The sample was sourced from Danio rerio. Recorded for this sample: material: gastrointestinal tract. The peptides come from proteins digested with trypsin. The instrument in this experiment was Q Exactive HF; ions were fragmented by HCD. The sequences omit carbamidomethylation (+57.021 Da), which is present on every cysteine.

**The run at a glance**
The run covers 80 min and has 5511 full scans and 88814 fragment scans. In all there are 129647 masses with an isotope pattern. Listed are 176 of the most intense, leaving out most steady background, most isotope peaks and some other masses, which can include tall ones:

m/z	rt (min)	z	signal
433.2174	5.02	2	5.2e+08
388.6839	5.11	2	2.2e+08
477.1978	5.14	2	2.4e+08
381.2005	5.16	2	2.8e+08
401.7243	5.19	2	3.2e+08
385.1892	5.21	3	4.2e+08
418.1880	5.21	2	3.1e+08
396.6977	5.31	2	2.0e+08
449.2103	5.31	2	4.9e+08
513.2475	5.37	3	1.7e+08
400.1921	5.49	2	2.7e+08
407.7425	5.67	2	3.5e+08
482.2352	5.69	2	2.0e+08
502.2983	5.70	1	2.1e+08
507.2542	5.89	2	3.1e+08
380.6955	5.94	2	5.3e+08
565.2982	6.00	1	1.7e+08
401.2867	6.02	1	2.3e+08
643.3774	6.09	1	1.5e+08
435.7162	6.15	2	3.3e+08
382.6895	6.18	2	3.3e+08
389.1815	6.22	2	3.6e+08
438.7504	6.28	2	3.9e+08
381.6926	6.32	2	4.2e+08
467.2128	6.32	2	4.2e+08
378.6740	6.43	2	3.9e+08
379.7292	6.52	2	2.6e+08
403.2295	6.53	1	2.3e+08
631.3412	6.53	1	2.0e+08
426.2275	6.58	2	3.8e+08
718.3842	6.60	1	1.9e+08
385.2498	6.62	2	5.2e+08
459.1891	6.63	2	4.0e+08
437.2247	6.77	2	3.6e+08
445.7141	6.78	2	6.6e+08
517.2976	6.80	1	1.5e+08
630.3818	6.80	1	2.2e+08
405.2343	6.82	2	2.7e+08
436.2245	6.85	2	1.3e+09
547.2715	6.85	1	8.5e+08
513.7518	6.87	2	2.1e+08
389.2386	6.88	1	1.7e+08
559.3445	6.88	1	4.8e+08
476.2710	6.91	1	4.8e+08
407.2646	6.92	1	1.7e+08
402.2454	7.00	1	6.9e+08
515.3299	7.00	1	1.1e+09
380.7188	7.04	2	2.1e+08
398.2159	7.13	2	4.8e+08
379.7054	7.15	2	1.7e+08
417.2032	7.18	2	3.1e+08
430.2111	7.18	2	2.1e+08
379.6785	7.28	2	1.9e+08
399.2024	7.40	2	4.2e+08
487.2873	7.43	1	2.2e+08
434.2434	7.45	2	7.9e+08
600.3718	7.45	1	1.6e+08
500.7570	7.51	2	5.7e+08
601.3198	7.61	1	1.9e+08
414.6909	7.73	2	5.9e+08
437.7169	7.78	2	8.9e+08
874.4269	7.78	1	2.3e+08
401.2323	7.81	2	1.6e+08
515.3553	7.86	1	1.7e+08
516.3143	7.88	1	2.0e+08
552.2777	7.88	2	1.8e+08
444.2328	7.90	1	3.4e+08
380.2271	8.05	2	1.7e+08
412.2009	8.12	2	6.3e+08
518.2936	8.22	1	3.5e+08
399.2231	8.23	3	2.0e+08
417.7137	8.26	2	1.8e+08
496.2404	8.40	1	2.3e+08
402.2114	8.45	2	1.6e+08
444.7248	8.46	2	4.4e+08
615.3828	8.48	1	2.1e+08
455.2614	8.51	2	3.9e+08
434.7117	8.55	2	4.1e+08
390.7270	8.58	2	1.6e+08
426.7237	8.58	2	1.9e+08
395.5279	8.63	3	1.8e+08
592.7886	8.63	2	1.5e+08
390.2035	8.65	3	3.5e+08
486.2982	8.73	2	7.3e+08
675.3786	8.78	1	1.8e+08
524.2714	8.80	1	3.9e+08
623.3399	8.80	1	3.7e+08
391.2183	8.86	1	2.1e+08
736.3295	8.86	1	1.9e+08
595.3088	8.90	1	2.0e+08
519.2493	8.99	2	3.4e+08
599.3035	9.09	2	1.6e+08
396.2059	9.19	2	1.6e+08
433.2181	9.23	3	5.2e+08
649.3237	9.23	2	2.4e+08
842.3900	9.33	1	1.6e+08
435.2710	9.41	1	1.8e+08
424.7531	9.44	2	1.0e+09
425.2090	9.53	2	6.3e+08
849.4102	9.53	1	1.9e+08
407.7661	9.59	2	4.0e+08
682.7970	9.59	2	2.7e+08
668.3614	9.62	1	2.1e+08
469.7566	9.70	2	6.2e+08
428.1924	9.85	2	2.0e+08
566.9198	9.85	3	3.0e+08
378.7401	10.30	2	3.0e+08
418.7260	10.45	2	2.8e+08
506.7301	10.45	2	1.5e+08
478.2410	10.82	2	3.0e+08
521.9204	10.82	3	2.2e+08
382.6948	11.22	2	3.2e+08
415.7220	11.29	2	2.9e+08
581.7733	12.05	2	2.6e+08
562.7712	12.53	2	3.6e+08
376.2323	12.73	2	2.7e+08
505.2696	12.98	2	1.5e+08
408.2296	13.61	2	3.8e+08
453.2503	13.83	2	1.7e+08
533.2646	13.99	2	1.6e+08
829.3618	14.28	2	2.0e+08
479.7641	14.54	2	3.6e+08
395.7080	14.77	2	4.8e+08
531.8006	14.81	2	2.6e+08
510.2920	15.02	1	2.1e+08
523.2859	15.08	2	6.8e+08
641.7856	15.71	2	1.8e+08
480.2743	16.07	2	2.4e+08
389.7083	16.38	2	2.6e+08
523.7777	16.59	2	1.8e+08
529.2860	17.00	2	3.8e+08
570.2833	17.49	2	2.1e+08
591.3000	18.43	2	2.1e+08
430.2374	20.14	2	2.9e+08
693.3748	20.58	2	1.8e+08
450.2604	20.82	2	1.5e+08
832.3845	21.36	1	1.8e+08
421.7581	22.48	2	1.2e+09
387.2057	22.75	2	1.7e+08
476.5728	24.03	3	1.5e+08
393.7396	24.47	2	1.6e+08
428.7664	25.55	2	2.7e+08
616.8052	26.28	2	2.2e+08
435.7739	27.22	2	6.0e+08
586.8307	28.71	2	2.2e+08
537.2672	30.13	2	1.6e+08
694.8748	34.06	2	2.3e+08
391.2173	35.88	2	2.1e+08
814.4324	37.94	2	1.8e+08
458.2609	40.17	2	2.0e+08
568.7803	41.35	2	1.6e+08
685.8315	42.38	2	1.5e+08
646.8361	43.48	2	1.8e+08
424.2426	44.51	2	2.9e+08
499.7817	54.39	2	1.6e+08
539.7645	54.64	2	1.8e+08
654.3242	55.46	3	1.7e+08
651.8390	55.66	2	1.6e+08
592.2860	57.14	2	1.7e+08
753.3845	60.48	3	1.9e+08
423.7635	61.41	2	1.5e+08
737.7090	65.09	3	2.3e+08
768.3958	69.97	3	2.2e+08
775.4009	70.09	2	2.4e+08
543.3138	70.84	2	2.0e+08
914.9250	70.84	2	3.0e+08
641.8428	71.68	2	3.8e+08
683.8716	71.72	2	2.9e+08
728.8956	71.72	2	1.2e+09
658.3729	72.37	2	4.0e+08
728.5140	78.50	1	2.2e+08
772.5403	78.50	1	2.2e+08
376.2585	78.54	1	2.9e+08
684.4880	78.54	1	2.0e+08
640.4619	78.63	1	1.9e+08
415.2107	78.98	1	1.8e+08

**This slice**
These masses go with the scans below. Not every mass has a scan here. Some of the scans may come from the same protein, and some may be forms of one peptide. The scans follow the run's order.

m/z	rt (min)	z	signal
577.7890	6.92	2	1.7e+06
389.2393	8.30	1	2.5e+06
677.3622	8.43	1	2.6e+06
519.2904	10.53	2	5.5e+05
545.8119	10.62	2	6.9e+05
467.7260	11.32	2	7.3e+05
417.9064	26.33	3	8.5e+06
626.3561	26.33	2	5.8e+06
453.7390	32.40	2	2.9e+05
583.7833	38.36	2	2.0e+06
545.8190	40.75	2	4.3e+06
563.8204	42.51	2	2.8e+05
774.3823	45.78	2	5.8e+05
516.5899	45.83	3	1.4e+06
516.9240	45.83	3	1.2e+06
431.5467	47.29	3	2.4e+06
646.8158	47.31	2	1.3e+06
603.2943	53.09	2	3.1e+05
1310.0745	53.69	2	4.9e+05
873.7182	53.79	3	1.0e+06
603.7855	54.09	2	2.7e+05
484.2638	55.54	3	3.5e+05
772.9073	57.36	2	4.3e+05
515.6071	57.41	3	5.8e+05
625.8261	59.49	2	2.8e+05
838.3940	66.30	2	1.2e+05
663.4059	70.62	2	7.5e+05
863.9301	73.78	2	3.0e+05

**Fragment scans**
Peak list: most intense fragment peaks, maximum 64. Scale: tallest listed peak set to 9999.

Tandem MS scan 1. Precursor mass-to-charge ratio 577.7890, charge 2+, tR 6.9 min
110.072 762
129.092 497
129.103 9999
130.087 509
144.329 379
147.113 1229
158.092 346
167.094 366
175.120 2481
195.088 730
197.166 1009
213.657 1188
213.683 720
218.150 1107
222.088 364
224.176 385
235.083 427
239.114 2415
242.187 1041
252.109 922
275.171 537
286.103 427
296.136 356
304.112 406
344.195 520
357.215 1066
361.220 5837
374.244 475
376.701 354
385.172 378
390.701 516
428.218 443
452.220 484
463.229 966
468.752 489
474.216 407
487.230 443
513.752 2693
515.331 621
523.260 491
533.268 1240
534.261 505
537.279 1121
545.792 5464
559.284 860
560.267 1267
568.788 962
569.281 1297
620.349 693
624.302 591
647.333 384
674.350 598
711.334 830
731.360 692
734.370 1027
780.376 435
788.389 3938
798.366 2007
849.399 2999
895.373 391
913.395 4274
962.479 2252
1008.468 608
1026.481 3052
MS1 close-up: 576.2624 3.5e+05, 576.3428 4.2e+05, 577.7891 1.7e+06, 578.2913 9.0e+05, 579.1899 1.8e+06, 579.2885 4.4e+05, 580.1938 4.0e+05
Hits:
1) KLDSSTASM[Oxidation]AK (prob. 99%)
Assignments:
129.103  y1-H2O
130.087  y1-NH3
147.113  y1
218.150  y2
224.176  b2-H2O
242.187  b2
357.215  b3
452.220  y4
523.260  y5
545.792  precursor-CH4SO 2+
568.788  precursor-H2O 2+
569.281  precursor-NH3 2+
624.302  y6
647.333  y7-CH4SO
711.334  y7
734.370  y8-CH4SO
798.366  y8
849.399  y9-CH4SO
895.373  y9-H2O
913.395  y9
962.479  y10-CH4SO
1008.468  b10
1026.481  y10

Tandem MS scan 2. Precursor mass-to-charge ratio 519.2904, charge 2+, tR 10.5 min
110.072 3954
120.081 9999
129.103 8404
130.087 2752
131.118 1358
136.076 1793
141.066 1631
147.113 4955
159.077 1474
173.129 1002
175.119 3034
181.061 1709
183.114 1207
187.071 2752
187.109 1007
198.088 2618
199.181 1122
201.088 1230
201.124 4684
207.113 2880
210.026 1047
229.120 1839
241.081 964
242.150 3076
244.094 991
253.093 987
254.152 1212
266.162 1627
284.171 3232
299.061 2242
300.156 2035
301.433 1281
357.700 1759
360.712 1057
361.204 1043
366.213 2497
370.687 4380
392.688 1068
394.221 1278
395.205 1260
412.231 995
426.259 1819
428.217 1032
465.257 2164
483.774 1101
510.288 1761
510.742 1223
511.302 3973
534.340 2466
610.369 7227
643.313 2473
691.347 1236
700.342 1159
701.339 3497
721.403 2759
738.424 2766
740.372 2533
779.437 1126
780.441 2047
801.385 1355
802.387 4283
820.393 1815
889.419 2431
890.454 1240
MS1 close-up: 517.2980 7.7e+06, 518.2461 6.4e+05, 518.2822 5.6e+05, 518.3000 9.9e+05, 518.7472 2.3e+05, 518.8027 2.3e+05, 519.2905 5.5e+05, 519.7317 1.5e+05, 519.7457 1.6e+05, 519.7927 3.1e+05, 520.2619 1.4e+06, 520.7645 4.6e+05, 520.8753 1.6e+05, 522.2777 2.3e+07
Hits:
1) ADLQVVQHK (prob. 99%)
Assignments:
110.072  Imm-H
129.103  y1-H2O
130.087  y1-NH3
147.113  y1
159.077  a2
187.071  b2
266.162  y2-H2O
284.171  y2
300.156  b3
361.204  y6-NH3 2+
394.221  y3-H2O
395.205  y3-NH3
412.231  y3
426.259  y7 2+
428.217  b4
483.774  y8 2+
510.288  precursor-H2O 2+
511.302  y4
610.369  y5
721.403  y6-NH3
738.424  y6

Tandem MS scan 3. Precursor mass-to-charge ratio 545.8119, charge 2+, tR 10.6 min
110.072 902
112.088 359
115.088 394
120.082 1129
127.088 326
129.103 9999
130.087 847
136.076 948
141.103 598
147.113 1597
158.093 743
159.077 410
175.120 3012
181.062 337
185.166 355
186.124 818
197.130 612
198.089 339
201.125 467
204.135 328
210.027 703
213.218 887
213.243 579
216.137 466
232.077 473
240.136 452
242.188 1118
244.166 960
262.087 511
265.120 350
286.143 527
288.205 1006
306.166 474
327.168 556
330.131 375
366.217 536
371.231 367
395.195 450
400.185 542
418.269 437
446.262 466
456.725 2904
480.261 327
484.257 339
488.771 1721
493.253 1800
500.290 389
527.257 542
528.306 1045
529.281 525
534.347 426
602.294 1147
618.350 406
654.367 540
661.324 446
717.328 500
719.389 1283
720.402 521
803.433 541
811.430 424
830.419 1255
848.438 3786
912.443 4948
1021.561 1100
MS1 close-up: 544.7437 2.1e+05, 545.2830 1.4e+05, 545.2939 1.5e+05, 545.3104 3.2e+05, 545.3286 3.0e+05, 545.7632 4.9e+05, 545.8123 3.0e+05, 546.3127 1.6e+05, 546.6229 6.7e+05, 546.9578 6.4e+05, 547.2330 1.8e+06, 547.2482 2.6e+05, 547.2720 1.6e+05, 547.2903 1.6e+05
Hits:
1) LKETAESALK as its M+1 isotope (prob. 99%)
Assignments:
129.103  y1-H2O
130.087  y1-NH3
147.113  y1
242.188  b2
371.231  b3
418.269  y4
480.261  y9-NH3 2+
488.771  y9 2+
618.350  y6
719.389  y7
830.419  b8
848.438  y8

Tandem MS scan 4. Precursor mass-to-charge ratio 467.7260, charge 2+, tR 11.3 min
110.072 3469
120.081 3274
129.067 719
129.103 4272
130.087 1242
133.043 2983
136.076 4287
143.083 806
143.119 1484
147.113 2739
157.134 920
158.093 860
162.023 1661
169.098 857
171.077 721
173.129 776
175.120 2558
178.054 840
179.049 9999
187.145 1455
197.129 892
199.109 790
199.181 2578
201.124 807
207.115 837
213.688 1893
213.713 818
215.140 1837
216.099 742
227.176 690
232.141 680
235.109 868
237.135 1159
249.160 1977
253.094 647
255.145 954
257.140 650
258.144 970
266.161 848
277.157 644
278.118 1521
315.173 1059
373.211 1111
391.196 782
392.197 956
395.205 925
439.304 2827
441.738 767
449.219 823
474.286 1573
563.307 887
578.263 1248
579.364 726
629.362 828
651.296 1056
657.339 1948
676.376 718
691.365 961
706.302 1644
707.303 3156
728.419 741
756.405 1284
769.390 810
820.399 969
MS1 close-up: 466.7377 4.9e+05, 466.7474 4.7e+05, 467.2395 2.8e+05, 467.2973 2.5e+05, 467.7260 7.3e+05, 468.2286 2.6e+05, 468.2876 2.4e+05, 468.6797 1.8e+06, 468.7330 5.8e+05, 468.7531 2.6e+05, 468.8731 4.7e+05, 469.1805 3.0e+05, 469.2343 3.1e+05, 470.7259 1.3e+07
Hits:
1) KHDIYVC (prob. 75%)
Assignments:
110.072  Imm-H
133.043  Imm-C(cam)
136.076  Imm-Y
179.049  y1
266.161  b2
278.118  y2
657.339  b5
756.405  b6

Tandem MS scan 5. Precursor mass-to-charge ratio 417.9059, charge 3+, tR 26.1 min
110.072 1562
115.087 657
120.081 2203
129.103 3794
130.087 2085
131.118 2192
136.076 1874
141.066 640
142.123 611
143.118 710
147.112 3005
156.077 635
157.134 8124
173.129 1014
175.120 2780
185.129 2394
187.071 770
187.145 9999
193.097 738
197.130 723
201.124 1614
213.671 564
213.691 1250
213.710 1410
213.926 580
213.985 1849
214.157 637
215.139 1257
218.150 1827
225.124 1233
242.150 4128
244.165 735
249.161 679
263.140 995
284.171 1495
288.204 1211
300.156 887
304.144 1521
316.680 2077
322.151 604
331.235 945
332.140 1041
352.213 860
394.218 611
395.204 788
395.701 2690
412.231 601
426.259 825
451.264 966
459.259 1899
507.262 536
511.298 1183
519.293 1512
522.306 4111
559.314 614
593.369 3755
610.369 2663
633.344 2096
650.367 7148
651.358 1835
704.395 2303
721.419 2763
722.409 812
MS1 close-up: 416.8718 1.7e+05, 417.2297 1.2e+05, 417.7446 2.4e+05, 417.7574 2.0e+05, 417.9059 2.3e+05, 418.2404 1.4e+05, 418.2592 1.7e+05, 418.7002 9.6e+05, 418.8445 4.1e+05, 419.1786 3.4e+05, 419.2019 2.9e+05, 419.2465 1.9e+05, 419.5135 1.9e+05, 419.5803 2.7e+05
Relative to scan 2, this peptide measures about 214.13 Da heavier. Shared peaks include that scan's y1, y2, y3, y4, y5 and y7 2+.
Hits:
1) TIADLQVVQHK (prob. 99%)
Assignments:
110.072  Imm-H
129.103  y1-H2O
130.087  y1-NH3
147.112  y1
187.145  a2
197.130  b2-H2O
215.139  b2
284.171  y2
300.156  internal IAD
394.218  y3-H2O
395.204  y3-NH3
412.231  y3
426.259  y7 2+
511.298  y4
519.293  y9 2+
610.369  y5

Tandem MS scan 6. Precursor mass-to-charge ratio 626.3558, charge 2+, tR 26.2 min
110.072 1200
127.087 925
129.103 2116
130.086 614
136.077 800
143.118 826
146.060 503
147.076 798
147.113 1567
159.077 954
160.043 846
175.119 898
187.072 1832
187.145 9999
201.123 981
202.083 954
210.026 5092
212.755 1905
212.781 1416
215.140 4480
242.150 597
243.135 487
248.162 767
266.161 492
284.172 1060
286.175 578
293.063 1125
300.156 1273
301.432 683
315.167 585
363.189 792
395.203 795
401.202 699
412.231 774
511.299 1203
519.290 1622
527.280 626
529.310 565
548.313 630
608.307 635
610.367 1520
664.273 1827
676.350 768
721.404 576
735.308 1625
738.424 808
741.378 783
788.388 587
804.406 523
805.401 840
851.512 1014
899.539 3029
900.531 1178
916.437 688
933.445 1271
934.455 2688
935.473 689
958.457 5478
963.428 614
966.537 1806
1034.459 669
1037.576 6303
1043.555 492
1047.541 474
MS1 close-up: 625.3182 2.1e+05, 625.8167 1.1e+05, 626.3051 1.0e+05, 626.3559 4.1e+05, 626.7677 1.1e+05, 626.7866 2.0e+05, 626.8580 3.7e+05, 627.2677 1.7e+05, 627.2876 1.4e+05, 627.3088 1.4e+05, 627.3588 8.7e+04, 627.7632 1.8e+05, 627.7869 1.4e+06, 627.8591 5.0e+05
The same neutral mass as scan 5, at another charge and at about the same time. The peaks in common include scan 5's b2, y1, y2, y3, y4, y5 and y9 2+.
Hits:
1) TIADLQVVQHK (prob. 99%)
Assignments:
110.072  Imm-H
129.103  y1-H2O
130.086  y1-NH3
147.113  y1
159.077  internal AD-CO
187.072  internal AD
187.145  a2
215.140  b2
242.150  internal LQ
266.161  y2-H2O
284.172  y2
286.175  b3
300.156  internal IAD
395.203  y3-NH3
401.202  b4
412.231  y3
511.299  y4
519.290  y9 2+
610.367  y5
721.404  y6-NH3
738.424  y6
851.512  y7
966.537  y8
1037.576  y9

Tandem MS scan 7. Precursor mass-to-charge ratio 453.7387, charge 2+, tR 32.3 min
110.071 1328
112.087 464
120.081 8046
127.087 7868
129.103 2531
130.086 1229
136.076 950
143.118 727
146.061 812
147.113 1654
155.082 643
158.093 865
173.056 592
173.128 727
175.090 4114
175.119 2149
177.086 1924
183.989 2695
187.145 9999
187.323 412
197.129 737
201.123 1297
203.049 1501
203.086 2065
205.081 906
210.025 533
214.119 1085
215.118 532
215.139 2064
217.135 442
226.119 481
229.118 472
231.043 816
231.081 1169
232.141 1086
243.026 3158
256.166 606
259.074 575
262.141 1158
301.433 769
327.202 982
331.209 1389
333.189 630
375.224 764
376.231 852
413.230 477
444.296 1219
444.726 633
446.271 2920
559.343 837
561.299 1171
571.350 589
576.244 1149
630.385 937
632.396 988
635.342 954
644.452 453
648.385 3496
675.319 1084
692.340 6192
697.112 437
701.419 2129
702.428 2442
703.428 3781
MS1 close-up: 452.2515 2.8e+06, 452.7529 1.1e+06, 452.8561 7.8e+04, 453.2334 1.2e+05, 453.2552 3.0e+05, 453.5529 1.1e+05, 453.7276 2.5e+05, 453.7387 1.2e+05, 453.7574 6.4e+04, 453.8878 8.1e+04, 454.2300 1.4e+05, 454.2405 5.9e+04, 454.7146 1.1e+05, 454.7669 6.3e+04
Hits:
1) TLMDIGTR (prob. 90%)
Assignments:
112.087  Imm-R-NH3
158.093  y1-NH3
175.119  y1
187.145  a2
197.129  b2-H2O
215.139  b2
333.189  y3
446.271  y4
561.299  y5
675.319  y6-NH3
692.340  y6

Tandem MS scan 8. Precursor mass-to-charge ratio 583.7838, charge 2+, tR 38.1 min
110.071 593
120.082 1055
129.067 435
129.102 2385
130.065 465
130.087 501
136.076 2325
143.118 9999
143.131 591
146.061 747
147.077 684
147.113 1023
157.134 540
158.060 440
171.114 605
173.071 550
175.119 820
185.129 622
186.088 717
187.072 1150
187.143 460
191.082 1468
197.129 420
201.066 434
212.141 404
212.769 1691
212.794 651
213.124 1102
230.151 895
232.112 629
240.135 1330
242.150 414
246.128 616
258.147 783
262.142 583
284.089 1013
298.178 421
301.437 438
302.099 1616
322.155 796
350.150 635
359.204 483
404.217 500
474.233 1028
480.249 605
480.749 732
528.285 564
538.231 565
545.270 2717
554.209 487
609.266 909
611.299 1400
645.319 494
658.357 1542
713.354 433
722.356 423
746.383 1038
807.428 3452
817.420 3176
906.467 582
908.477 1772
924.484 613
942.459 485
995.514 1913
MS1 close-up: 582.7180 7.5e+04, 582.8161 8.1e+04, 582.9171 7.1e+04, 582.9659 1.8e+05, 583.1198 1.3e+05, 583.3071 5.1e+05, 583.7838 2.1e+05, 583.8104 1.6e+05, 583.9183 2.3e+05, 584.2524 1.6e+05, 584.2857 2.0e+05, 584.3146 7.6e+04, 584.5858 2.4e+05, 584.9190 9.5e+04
Hits:
1) YWATDLQNR (prob. 90%)
Assignments:
136.076  Imm-Y
175.119  y1
322.155  a2
350.150  b2
746.383  y6
817.420  y7

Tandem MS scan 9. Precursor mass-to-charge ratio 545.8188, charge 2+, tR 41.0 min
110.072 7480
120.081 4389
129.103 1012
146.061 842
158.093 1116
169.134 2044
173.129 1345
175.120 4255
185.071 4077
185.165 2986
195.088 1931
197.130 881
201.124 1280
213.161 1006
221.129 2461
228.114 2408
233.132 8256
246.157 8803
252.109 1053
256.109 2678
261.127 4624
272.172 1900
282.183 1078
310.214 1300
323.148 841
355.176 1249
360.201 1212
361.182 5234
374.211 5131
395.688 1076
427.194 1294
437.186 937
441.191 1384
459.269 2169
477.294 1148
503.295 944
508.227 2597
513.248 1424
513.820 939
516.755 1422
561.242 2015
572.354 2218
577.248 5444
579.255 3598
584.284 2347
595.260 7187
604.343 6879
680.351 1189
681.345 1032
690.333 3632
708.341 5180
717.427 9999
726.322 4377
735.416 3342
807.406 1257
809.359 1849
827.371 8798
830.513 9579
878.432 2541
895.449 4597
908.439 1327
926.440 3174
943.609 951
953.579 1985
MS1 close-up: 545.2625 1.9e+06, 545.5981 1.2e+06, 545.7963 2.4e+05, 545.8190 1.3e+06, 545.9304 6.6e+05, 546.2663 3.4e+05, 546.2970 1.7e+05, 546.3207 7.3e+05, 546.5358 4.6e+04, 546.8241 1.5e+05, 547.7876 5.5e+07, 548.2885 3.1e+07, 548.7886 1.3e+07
Hits:
1) M[Oxidation]LLITQVTR (prob. 99%)
Assignments:
158.093  y1-NH3
175.120  y1
197.130  b2-CH4SO
233.132  a2
261.127  b2
310.214  b3-CH4SO
374.211  b3
503.295  y4
513.820  precursor-CH4SO 2+
604.343  y5
717.427  y6
830.513  y7

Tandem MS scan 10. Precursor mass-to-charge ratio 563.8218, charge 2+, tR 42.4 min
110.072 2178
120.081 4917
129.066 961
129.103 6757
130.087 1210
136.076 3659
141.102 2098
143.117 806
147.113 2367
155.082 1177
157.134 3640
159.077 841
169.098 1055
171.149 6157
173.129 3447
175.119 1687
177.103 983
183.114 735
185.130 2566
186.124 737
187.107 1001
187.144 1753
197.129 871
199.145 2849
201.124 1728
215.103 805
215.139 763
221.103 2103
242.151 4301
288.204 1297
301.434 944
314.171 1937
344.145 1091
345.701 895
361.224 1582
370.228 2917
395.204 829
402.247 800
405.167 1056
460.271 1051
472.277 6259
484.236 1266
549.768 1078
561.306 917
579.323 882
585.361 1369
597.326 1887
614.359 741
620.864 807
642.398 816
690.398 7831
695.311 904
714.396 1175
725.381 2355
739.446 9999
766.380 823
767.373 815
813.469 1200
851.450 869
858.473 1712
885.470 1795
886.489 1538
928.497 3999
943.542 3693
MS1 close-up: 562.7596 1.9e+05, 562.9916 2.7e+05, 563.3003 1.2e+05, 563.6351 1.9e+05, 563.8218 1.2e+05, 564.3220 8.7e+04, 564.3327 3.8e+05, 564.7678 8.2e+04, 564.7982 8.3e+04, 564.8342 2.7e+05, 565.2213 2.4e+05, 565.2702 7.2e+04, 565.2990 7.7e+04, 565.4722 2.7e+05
Hits:
1) VVDVEIPVEK (prob. 99%)
Assignments:
129.103  y1-H2O
130.087  y1-NH3
147.113  y1
171.149  a2
199.145  b2
314.171  b3
344.145  internal DVE
472.277  y4
585.361  y5
813.469  y7
928.497  y8

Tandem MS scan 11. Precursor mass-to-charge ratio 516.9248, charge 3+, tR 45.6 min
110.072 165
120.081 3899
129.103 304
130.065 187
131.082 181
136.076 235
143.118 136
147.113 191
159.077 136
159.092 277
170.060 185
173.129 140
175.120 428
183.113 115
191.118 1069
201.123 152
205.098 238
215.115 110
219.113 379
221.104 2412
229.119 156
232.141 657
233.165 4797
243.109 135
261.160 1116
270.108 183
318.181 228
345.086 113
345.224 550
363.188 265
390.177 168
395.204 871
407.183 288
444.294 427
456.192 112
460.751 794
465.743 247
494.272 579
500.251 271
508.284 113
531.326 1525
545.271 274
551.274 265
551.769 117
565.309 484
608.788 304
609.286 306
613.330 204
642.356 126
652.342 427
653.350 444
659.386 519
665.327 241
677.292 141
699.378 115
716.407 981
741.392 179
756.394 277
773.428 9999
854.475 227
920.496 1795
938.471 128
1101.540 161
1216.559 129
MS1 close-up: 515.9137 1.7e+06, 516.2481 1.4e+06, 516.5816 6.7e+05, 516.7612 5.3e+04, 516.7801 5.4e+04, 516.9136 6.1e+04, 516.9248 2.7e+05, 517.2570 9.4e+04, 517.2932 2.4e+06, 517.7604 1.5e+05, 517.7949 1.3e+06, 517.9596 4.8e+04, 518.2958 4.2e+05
Hits:
1) AFIDSCLQLHSEK as its M+1 isotope (prob. 98%)
Assignments:
110.072  Imm-H
120.081  Imm-F
129.103  y1-H2O
147.113  y1
191.118  a2
219.113  b2
363.188  y3
500.251  y4
551.274  y9 2+
608.788  y10 2+
609.286  y10 2+ iso1
613.330  y5
665.327  y11 2+
741.392  y6
854.475  y7
1101.540  y9
1216.559  y10

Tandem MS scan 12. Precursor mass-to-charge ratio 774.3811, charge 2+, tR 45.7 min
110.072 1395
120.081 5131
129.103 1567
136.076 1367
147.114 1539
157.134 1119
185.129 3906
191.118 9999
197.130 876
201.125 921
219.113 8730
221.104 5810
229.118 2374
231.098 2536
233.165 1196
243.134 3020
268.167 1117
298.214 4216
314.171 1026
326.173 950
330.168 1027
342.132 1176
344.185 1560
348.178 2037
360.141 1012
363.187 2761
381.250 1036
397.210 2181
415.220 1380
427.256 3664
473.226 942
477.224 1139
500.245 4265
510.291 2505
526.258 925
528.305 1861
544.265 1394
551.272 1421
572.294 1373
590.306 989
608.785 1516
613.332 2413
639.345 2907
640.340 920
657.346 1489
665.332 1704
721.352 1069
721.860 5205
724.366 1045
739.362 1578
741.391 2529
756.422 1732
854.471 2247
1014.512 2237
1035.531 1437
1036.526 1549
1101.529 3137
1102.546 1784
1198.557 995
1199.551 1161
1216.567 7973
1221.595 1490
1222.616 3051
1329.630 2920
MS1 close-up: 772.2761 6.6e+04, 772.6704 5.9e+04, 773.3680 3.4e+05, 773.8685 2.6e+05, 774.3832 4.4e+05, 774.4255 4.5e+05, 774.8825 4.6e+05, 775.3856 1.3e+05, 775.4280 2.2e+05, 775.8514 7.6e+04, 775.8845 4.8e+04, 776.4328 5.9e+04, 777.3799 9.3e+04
Hits:
1) AFIDSCLQLHSEK (prob. 99%)
Assignments:
110.072  Imm-H
120.081  Imm-F
129.103  y1-H2O
147.114  y1
191.118  a2
201.125  internal ID-CO
219.113  b2
229.118  internal ID
363.187  y3
500.245  y4
551.272  y9 2+
608.785  y10 2+
613.332  y5
665.332  y11 2+
724.366  y6-NH3
741.391  y6
854.471  y7
1014.512  y8
1101.529  y9
1198.557  y10-H2O
1199.551  y10-NH3
1216.567  y10
1329.630  y11

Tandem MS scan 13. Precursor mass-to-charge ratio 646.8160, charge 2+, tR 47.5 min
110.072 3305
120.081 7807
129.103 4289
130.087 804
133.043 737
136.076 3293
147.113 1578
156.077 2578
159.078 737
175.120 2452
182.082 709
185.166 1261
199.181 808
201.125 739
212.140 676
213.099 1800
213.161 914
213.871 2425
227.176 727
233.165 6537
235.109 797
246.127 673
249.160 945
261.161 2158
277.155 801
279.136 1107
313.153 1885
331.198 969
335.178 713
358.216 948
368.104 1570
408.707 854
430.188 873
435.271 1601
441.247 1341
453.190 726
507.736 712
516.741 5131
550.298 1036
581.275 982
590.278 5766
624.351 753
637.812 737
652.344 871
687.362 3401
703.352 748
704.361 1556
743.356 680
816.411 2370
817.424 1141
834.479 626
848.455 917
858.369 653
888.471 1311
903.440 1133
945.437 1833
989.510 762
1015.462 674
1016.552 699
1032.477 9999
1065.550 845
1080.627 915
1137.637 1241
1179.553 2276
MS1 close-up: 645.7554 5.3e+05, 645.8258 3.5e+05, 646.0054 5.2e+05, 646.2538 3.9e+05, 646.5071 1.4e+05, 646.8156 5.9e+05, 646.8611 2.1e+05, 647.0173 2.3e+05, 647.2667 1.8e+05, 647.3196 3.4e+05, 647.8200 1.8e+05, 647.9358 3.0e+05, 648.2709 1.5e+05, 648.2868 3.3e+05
Hits:
1) IFSEEHDLFR (prob. 99%)
Assignments:
110.072  Imm-H
120.081  Imm-F
175.120  y1
233.165  a2
235.109  internal FS
261.161  b2
335.178  y5-H2O 2+
408.707  y6 2+
435.271  y3
507.736  y8-H2O 2+
516.741  y8 2+
550.298  y4
581.275  y9-H2O 2+
590.278  y9 2+
637.812  precursor-H2O 2+
687.362  y5
816.411  y6
858.369  b7
945.437  y7
1015.462  y8-NH3
1032.477  y8
1179.553  y9

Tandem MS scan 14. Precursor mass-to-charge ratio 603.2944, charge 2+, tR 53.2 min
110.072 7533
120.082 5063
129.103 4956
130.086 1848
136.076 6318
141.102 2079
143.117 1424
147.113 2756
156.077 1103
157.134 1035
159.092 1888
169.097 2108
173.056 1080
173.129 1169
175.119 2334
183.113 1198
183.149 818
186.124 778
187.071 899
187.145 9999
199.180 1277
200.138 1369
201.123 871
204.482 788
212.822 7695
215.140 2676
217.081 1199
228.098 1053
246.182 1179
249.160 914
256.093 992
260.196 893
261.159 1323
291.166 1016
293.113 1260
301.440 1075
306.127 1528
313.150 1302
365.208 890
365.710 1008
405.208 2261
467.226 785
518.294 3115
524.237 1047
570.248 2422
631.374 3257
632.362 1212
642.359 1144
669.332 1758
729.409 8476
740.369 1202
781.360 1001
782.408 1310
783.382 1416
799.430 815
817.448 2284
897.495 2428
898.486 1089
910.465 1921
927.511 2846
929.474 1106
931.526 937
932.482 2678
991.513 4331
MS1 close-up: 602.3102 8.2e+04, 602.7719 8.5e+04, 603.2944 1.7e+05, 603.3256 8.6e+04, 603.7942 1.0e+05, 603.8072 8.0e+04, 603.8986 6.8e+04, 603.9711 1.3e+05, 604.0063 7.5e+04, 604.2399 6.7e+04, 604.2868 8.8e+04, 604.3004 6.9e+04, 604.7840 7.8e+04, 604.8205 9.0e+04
Hits:
1) DGTDWILNGSK (prob. 99%)
Assignments:
129.103  y1-H2O
130.086  y1-NH3
147.113  y1
159.092  Imm-W
173.056  b2
256.093  b3-H2O
291.166  y3
405.208  y4
518.294  y5
631.374  y6
799.430  y7-H2O
817.448  y7
932.482  y8

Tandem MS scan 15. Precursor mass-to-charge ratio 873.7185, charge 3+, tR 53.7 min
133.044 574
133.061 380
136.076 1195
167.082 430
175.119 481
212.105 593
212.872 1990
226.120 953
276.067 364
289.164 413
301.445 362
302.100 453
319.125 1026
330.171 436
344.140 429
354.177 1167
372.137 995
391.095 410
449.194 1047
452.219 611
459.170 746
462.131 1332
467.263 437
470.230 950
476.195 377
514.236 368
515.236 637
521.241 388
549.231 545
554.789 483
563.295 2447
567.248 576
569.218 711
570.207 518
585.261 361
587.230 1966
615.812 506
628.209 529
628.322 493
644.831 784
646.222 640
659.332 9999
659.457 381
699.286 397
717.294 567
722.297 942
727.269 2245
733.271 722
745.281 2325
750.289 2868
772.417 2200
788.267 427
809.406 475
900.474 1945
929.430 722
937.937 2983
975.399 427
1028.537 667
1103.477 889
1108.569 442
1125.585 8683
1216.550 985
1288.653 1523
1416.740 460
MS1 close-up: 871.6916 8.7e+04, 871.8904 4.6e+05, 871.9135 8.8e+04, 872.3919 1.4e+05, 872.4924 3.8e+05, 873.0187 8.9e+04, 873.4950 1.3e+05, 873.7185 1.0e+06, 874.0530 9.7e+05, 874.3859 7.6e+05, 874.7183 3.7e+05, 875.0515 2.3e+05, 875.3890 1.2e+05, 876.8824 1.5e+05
Hits:
1) ADDCPSVPNCSQYPQQLPICNR (prob. 99%)
Assignments:
133.044  Imm-C(cam)
136.076  Imm-Y
175.119  y1
212.105  internal PN
226.120  internal PQ
276.067  internal DC
289.164  y2
302.100  b3
330.171  y5 2+
354.177  internal PQQ
372.137  internal PNC
391.095  internal DDC
449.194  y3
459.170  internal PNCS
462.131  b4
467.263  internal PQQL
554.789  y9-NH3 2+
563.295  y9 2+
587.230  internal PNCSQ
628.209  b6-H2O
644.831  y10 2+
646.222  b6
659.332  y5
717.294  a7
727.269  b7-H2O
745.281  b7
750.289  internal PNCSQY
772.417  y6
900.474  y7
929.430  y15-NH3 2+
937.937  y15 2+
1028.537  y8
1108.569  y9-NH3
1125.585  y9
1288.653  y10

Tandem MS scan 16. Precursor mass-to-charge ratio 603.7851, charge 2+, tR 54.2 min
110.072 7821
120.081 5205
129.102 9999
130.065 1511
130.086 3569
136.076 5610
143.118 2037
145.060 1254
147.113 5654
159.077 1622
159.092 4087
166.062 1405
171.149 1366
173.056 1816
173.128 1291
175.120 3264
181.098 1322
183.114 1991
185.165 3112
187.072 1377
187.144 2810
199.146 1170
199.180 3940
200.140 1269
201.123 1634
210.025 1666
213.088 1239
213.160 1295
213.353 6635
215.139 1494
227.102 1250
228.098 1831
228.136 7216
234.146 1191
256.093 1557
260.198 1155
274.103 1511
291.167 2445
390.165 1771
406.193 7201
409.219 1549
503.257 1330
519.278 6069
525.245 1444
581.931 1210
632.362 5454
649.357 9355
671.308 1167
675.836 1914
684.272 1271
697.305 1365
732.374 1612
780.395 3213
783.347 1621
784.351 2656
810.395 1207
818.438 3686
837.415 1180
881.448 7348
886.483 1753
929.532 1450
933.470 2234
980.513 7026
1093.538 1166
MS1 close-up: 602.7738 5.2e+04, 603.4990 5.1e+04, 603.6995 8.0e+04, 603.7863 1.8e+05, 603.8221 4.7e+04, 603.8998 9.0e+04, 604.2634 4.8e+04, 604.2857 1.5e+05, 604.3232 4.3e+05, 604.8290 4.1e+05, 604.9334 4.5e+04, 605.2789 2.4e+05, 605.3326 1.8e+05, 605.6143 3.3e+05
Compared with scan 14, this peptide measures about 0.98 Da heavier. The peaks in common include scan 14's b2, y1 and y3. Moved by the same mass: scan 14's y4 to 406.193, y5 to 519.278, y6 to 632.362, y7 to 818.438, y8 to 933.470.
Hits:
1) DGTDWILN[Deamidated]GSK (prob. 99%)
Assignments:
129.102  y1-H2O
130.086  y1-NH3
145.060  a2
147.113  y1
159.092  Imm-W
173.056  b2
234.146  y2
256.093  b3-H2O
274.103  b3
291.167  y3
406.193  y4
519.278  y5
632.362  y6
818.438  y7
933.470  y8

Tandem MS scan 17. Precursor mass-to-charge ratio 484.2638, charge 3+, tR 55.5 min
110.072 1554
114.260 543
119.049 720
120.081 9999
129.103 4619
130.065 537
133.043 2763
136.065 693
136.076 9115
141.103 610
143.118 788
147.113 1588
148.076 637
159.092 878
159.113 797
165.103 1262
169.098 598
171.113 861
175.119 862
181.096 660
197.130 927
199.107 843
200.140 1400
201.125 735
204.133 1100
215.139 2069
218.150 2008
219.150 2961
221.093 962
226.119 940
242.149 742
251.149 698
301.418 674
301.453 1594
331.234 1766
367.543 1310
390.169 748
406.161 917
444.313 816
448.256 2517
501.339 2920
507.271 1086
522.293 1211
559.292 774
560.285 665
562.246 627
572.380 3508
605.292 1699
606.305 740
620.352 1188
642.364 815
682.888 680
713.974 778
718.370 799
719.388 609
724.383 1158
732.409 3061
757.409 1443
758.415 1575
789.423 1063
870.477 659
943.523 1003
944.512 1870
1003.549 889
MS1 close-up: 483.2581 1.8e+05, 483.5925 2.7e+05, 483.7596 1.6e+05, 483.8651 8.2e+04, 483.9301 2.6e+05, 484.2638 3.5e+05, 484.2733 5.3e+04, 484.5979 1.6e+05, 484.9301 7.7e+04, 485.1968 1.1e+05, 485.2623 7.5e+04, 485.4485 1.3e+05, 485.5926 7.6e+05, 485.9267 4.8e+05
Hits:
1) AKFEELCAGLLAK as its M+1 isotope (prob. 99%)
Assignments:
120.081  Imm-F
129.103  y1-H2O
133.043  Imm-C(cam)
147.113  y1
165.103  b3-H2O 2+
200.140  b2
201.125  y2-NH3
218.150  y2
242.149  internal AGL
331.234  y3
406.161  internal FEE
444.313  y4
501.339  y5
560.285  b10 2+
572.380  y6
605.292  b5
718.370  b6
732.409  y7

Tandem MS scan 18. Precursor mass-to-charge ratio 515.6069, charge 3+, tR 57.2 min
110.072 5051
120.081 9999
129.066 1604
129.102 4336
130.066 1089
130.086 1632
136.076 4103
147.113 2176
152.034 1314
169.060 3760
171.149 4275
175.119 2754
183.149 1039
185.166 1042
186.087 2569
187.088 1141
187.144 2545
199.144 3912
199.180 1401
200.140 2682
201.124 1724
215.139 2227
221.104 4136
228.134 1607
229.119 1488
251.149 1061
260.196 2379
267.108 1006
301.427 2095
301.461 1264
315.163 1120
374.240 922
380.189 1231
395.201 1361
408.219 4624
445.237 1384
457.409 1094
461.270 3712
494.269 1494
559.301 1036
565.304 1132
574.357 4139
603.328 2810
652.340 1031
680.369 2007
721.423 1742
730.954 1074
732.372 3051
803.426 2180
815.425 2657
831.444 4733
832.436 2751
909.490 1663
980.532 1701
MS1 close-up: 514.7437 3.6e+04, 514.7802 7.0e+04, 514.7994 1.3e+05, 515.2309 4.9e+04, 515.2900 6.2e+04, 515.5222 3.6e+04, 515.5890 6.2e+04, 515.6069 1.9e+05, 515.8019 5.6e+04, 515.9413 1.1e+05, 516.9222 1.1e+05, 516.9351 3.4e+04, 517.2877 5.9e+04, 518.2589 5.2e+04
Hits:
1) GQLEHASTFLSNLK (prob. 99%)
Assignments:
110.072  Imm-H
120.081  Imm-F
129.102  y1-H2O
130.086  y1-NH3
147.113  y1
169.060  b2-NH3
186.087  b2
260.196  y2
315.163  internal LSN
374.240  y3
380.189  internal LEH
461.270  y4
559.301  y10 2+
574.357  y5
680.369  y12 2+
721.423  y6
909.490  y8
980.532  y9

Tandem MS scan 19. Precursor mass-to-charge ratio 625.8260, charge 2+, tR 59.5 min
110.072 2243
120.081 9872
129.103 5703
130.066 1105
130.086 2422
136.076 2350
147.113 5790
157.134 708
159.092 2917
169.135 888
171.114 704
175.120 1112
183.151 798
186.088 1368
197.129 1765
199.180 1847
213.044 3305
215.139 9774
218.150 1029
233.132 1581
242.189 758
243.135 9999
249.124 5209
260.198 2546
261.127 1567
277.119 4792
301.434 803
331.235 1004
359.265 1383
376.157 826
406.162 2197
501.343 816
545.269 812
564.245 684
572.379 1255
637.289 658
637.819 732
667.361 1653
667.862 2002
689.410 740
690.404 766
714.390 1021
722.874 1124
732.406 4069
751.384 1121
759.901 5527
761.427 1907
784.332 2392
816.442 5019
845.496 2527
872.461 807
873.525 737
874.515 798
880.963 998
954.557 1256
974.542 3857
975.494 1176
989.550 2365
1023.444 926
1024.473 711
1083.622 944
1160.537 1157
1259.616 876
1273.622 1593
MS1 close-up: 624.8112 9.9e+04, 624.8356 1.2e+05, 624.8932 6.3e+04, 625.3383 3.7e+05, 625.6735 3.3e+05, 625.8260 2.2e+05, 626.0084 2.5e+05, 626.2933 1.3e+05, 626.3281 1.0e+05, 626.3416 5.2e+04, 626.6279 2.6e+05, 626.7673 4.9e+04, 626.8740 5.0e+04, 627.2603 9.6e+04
Hits:
1) FEELCAGLLAK (prob. 99%)
Assignments:
120.081  Imm-F
129.103  y1-H2O
130.086  y1-NH3
147.113  y1
218.150  y2
249.124  a2
277.119  b2
331.235  y3
406.162  b3
501.343  y5
572.379  y6
732.406  y7
845.496  y8
974.542  y9

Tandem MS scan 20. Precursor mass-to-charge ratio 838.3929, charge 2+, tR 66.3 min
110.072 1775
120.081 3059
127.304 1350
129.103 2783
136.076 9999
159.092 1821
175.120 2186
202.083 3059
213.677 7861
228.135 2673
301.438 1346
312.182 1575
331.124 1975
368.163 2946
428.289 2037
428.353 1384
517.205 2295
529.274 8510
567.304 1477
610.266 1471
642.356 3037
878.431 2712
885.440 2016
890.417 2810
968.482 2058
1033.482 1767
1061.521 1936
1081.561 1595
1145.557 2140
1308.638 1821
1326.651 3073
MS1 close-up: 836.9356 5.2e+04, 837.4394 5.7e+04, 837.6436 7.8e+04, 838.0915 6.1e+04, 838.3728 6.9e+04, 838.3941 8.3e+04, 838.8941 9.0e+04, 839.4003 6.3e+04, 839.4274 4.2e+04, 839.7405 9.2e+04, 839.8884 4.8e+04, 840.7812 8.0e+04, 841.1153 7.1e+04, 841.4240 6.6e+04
Hits:
1) GFYYLM[Oxidation]NELPQER (prob. 99%)
Assignments:
120.081  Imm-F
136.076  Imm-Y
175.120  y1
368.163  b3
529.274  y4
642.356  y5
885.440  y7
968.482  y8-CH4SO
1081.561  y9-CH4SO
1145.557  y9
1308.638  y10

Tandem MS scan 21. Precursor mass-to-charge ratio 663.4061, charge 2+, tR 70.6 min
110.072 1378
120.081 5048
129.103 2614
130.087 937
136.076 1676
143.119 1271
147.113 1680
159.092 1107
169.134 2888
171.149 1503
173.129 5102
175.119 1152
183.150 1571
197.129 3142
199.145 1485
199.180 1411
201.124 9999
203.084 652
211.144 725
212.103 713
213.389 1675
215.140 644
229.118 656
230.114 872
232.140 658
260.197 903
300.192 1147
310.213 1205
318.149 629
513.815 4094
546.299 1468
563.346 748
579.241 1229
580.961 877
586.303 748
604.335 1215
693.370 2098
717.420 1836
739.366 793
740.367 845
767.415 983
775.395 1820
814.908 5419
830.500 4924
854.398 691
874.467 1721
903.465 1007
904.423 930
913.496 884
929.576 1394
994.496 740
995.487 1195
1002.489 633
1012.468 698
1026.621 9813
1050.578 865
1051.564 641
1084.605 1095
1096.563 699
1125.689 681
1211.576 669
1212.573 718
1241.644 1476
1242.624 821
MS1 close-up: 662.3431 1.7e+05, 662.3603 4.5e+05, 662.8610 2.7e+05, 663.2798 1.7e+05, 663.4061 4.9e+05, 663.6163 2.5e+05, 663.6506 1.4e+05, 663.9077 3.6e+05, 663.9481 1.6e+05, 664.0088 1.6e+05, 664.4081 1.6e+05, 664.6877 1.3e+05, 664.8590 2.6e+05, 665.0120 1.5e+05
Hits:
1) SIVPVLLNTEIK (prob. 99%)
Assignments:
129.103  y1-H2O
130.087  y1-NH3
147.113  y1
169.134  internal VP-CO
173.129  a2
197.129  internal VP
201.124  b2
260.197  y2
300.192  b3
310.213  internal IVP
513.815  y9 2+
563.346  y10 2+
604.335  y5
717.420  y6
830.500  y7
929.576  y8
1026.621  y9
1125.689  y10
Probable second peptide in the scan: TAGINGELM[Oxidation]PLVLTEAEGR, charge 3, m/z 663.01; its peaks: y1 175.119, b3 230.114, y2 232.140, y7 775.395, y8 874.467, y10 1084.605

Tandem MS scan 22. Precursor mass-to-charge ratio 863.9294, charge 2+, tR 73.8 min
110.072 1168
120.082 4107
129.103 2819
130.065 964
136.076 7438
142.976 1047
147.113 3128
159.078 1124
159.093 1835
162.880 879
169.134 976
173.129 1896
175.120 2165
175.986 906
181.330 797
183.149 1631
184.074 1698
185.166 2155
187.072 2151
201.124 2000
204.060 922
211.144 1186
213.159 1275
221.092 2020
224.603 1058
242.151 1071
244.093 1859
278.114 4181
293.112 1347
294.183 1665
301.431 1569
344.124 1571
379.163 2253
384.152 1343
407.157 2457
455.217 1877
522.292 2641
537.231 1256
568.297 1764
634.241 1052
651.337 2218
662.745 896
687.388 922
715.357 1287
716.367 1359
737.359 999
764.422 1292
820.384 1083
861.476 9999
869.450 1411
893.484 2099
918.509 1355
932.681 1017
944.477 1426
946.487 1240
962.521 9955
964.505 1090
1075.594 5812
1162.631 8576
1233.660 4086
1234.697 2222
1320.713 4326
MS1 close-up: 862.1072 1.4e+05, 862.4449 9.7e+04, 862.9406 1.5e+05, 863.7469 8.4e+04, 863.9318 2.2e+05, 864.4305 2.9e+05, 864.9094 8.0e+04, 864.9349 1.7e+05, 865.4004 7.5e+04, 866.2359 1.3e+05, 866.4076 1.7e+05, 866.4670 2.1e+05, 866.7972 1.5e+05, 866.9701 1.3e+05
Hits:
1) YGGESASITPLEDLFK (prob. 99%)
Assignments:
120.082  Imm-F
129.103  y1-H2O
136.076  Imm-Y
147.113  y1
159.078  internal SA
173.129  internal SI-CO
183.149  internal PL-CO
187.072  internal GE
201.124  internal SI
211.144  internal PL
221.092  b2
244.093  internal GGE
278.114  b3
294.183  y2
379.163  a4
407.157  b4
455.217  internal PLED
522.292  y4
568.297  internal PLEDL
634.241  b7-H2O
651.337  y5
716.367  y13-H2O 2+
764.422  y6
861.476  y7
962.521  y8
1075.594  y9
1162.631  y10
1233.660  y11
1320.713  y12

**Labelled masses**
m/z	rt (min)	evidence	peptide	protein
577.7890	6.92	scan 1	KLDSSTASM[Oxidation]AK	acadl
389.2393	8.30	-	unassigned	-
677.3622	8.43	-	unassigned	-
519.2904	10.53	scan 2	ADLQVVQHK	acadl
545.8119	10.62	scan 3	LKETAESALK as its M+1 isotope	hspa4a
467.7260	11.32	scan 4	KHDIYVC (uncertain)	gdi2, if the peptide is right
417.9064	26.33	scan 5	TIADLQVVQHK	acadl
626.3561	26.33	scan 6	TIADLQVVQHK	acadl
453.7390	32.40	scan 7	TLMDIGTR	acadl
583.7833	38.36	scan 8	YWATDLQNR	acadl
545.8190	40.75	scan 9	M[Oxidation]LLITQVTR	gdi2
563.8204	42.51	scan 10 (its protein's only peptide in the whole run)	VVDVEIPVEK	tmppe (rests on one peptide)
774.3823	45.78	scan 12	AFIDSCLQLHSEK	acadl
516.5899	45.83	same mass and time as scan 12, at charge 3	AFIDSCLQLHSEK	acadl
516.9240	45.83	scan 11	AFIDSCLQLHSEK as its M+1 isotope	acadl
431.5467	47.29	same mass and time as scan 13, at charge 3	IFSEEHDLFR	acadl
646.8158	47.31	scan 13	IFSEEHDLFR	acadl
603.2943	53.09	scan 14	DGTDWILNGSK	acadl
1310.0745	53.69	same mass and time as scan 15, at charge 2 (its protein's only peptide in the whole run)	ADDCPSVPNCSQYPQQLPICNR	spink2.7 (rests on one peptide)
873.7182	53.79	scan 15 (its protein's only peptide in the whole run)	ADDCPSVPNCSQYPQQLPICNR	spink2.7 (rests on one peptide)
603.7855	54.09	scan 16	DGTDWILN[Deamidated]GSK	acadl
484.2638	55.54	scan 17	AKFEELCAGLLAK as its M+1 isotope	hspa4a
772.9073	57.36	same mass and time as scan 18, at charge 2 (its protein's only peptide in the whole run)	GQLEHASTFLSNLK	a variant or close relative of cthl (rests on one peptide)
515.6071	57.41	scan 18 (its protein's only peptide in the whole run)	GQLEHASTFLSNLK	a variant or close relative of cthl (rests on one peptide)
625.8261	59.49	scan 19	FEELCAGLLAK	hspa4a
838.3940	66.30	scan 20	GFYYLM[Oxidation]NELPQER	acadl
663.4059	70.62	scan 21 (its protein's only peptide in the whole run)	SIVPVLLNTEIK	stxbp2 (rests on one peptide)
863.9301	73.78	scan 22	YGGESASITPLEDLFK	gdi2

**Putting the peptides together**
- Scans 1, 2, 5, 6, 7, 8, 11, 12, 13, 14, 16 and 20: 9 peptides of Long-chain specific acyl-CoA dehydrogenase, mitochondrial (acadl, Q7ZYX3). These scans cover residues 55-62, 64-73, 203-213, 292-304, 335-345 and 358-390 of its 442 residues.
- Scans 3, 17 and 19: 3 peptides of Heat shock 70 kDa protein 4a (hspa4a, Q7ZU46). These scans cover residues 125-134 and 304-316 of its 833 residues.
- Scans 9 and 22: 2 peptides of Rab GDP dissociation inhibitor (gdi2, Q7ZVL9). These scans cover residues 39-54 and 90-98 of its 448 residues. Scan 4 may belong here too.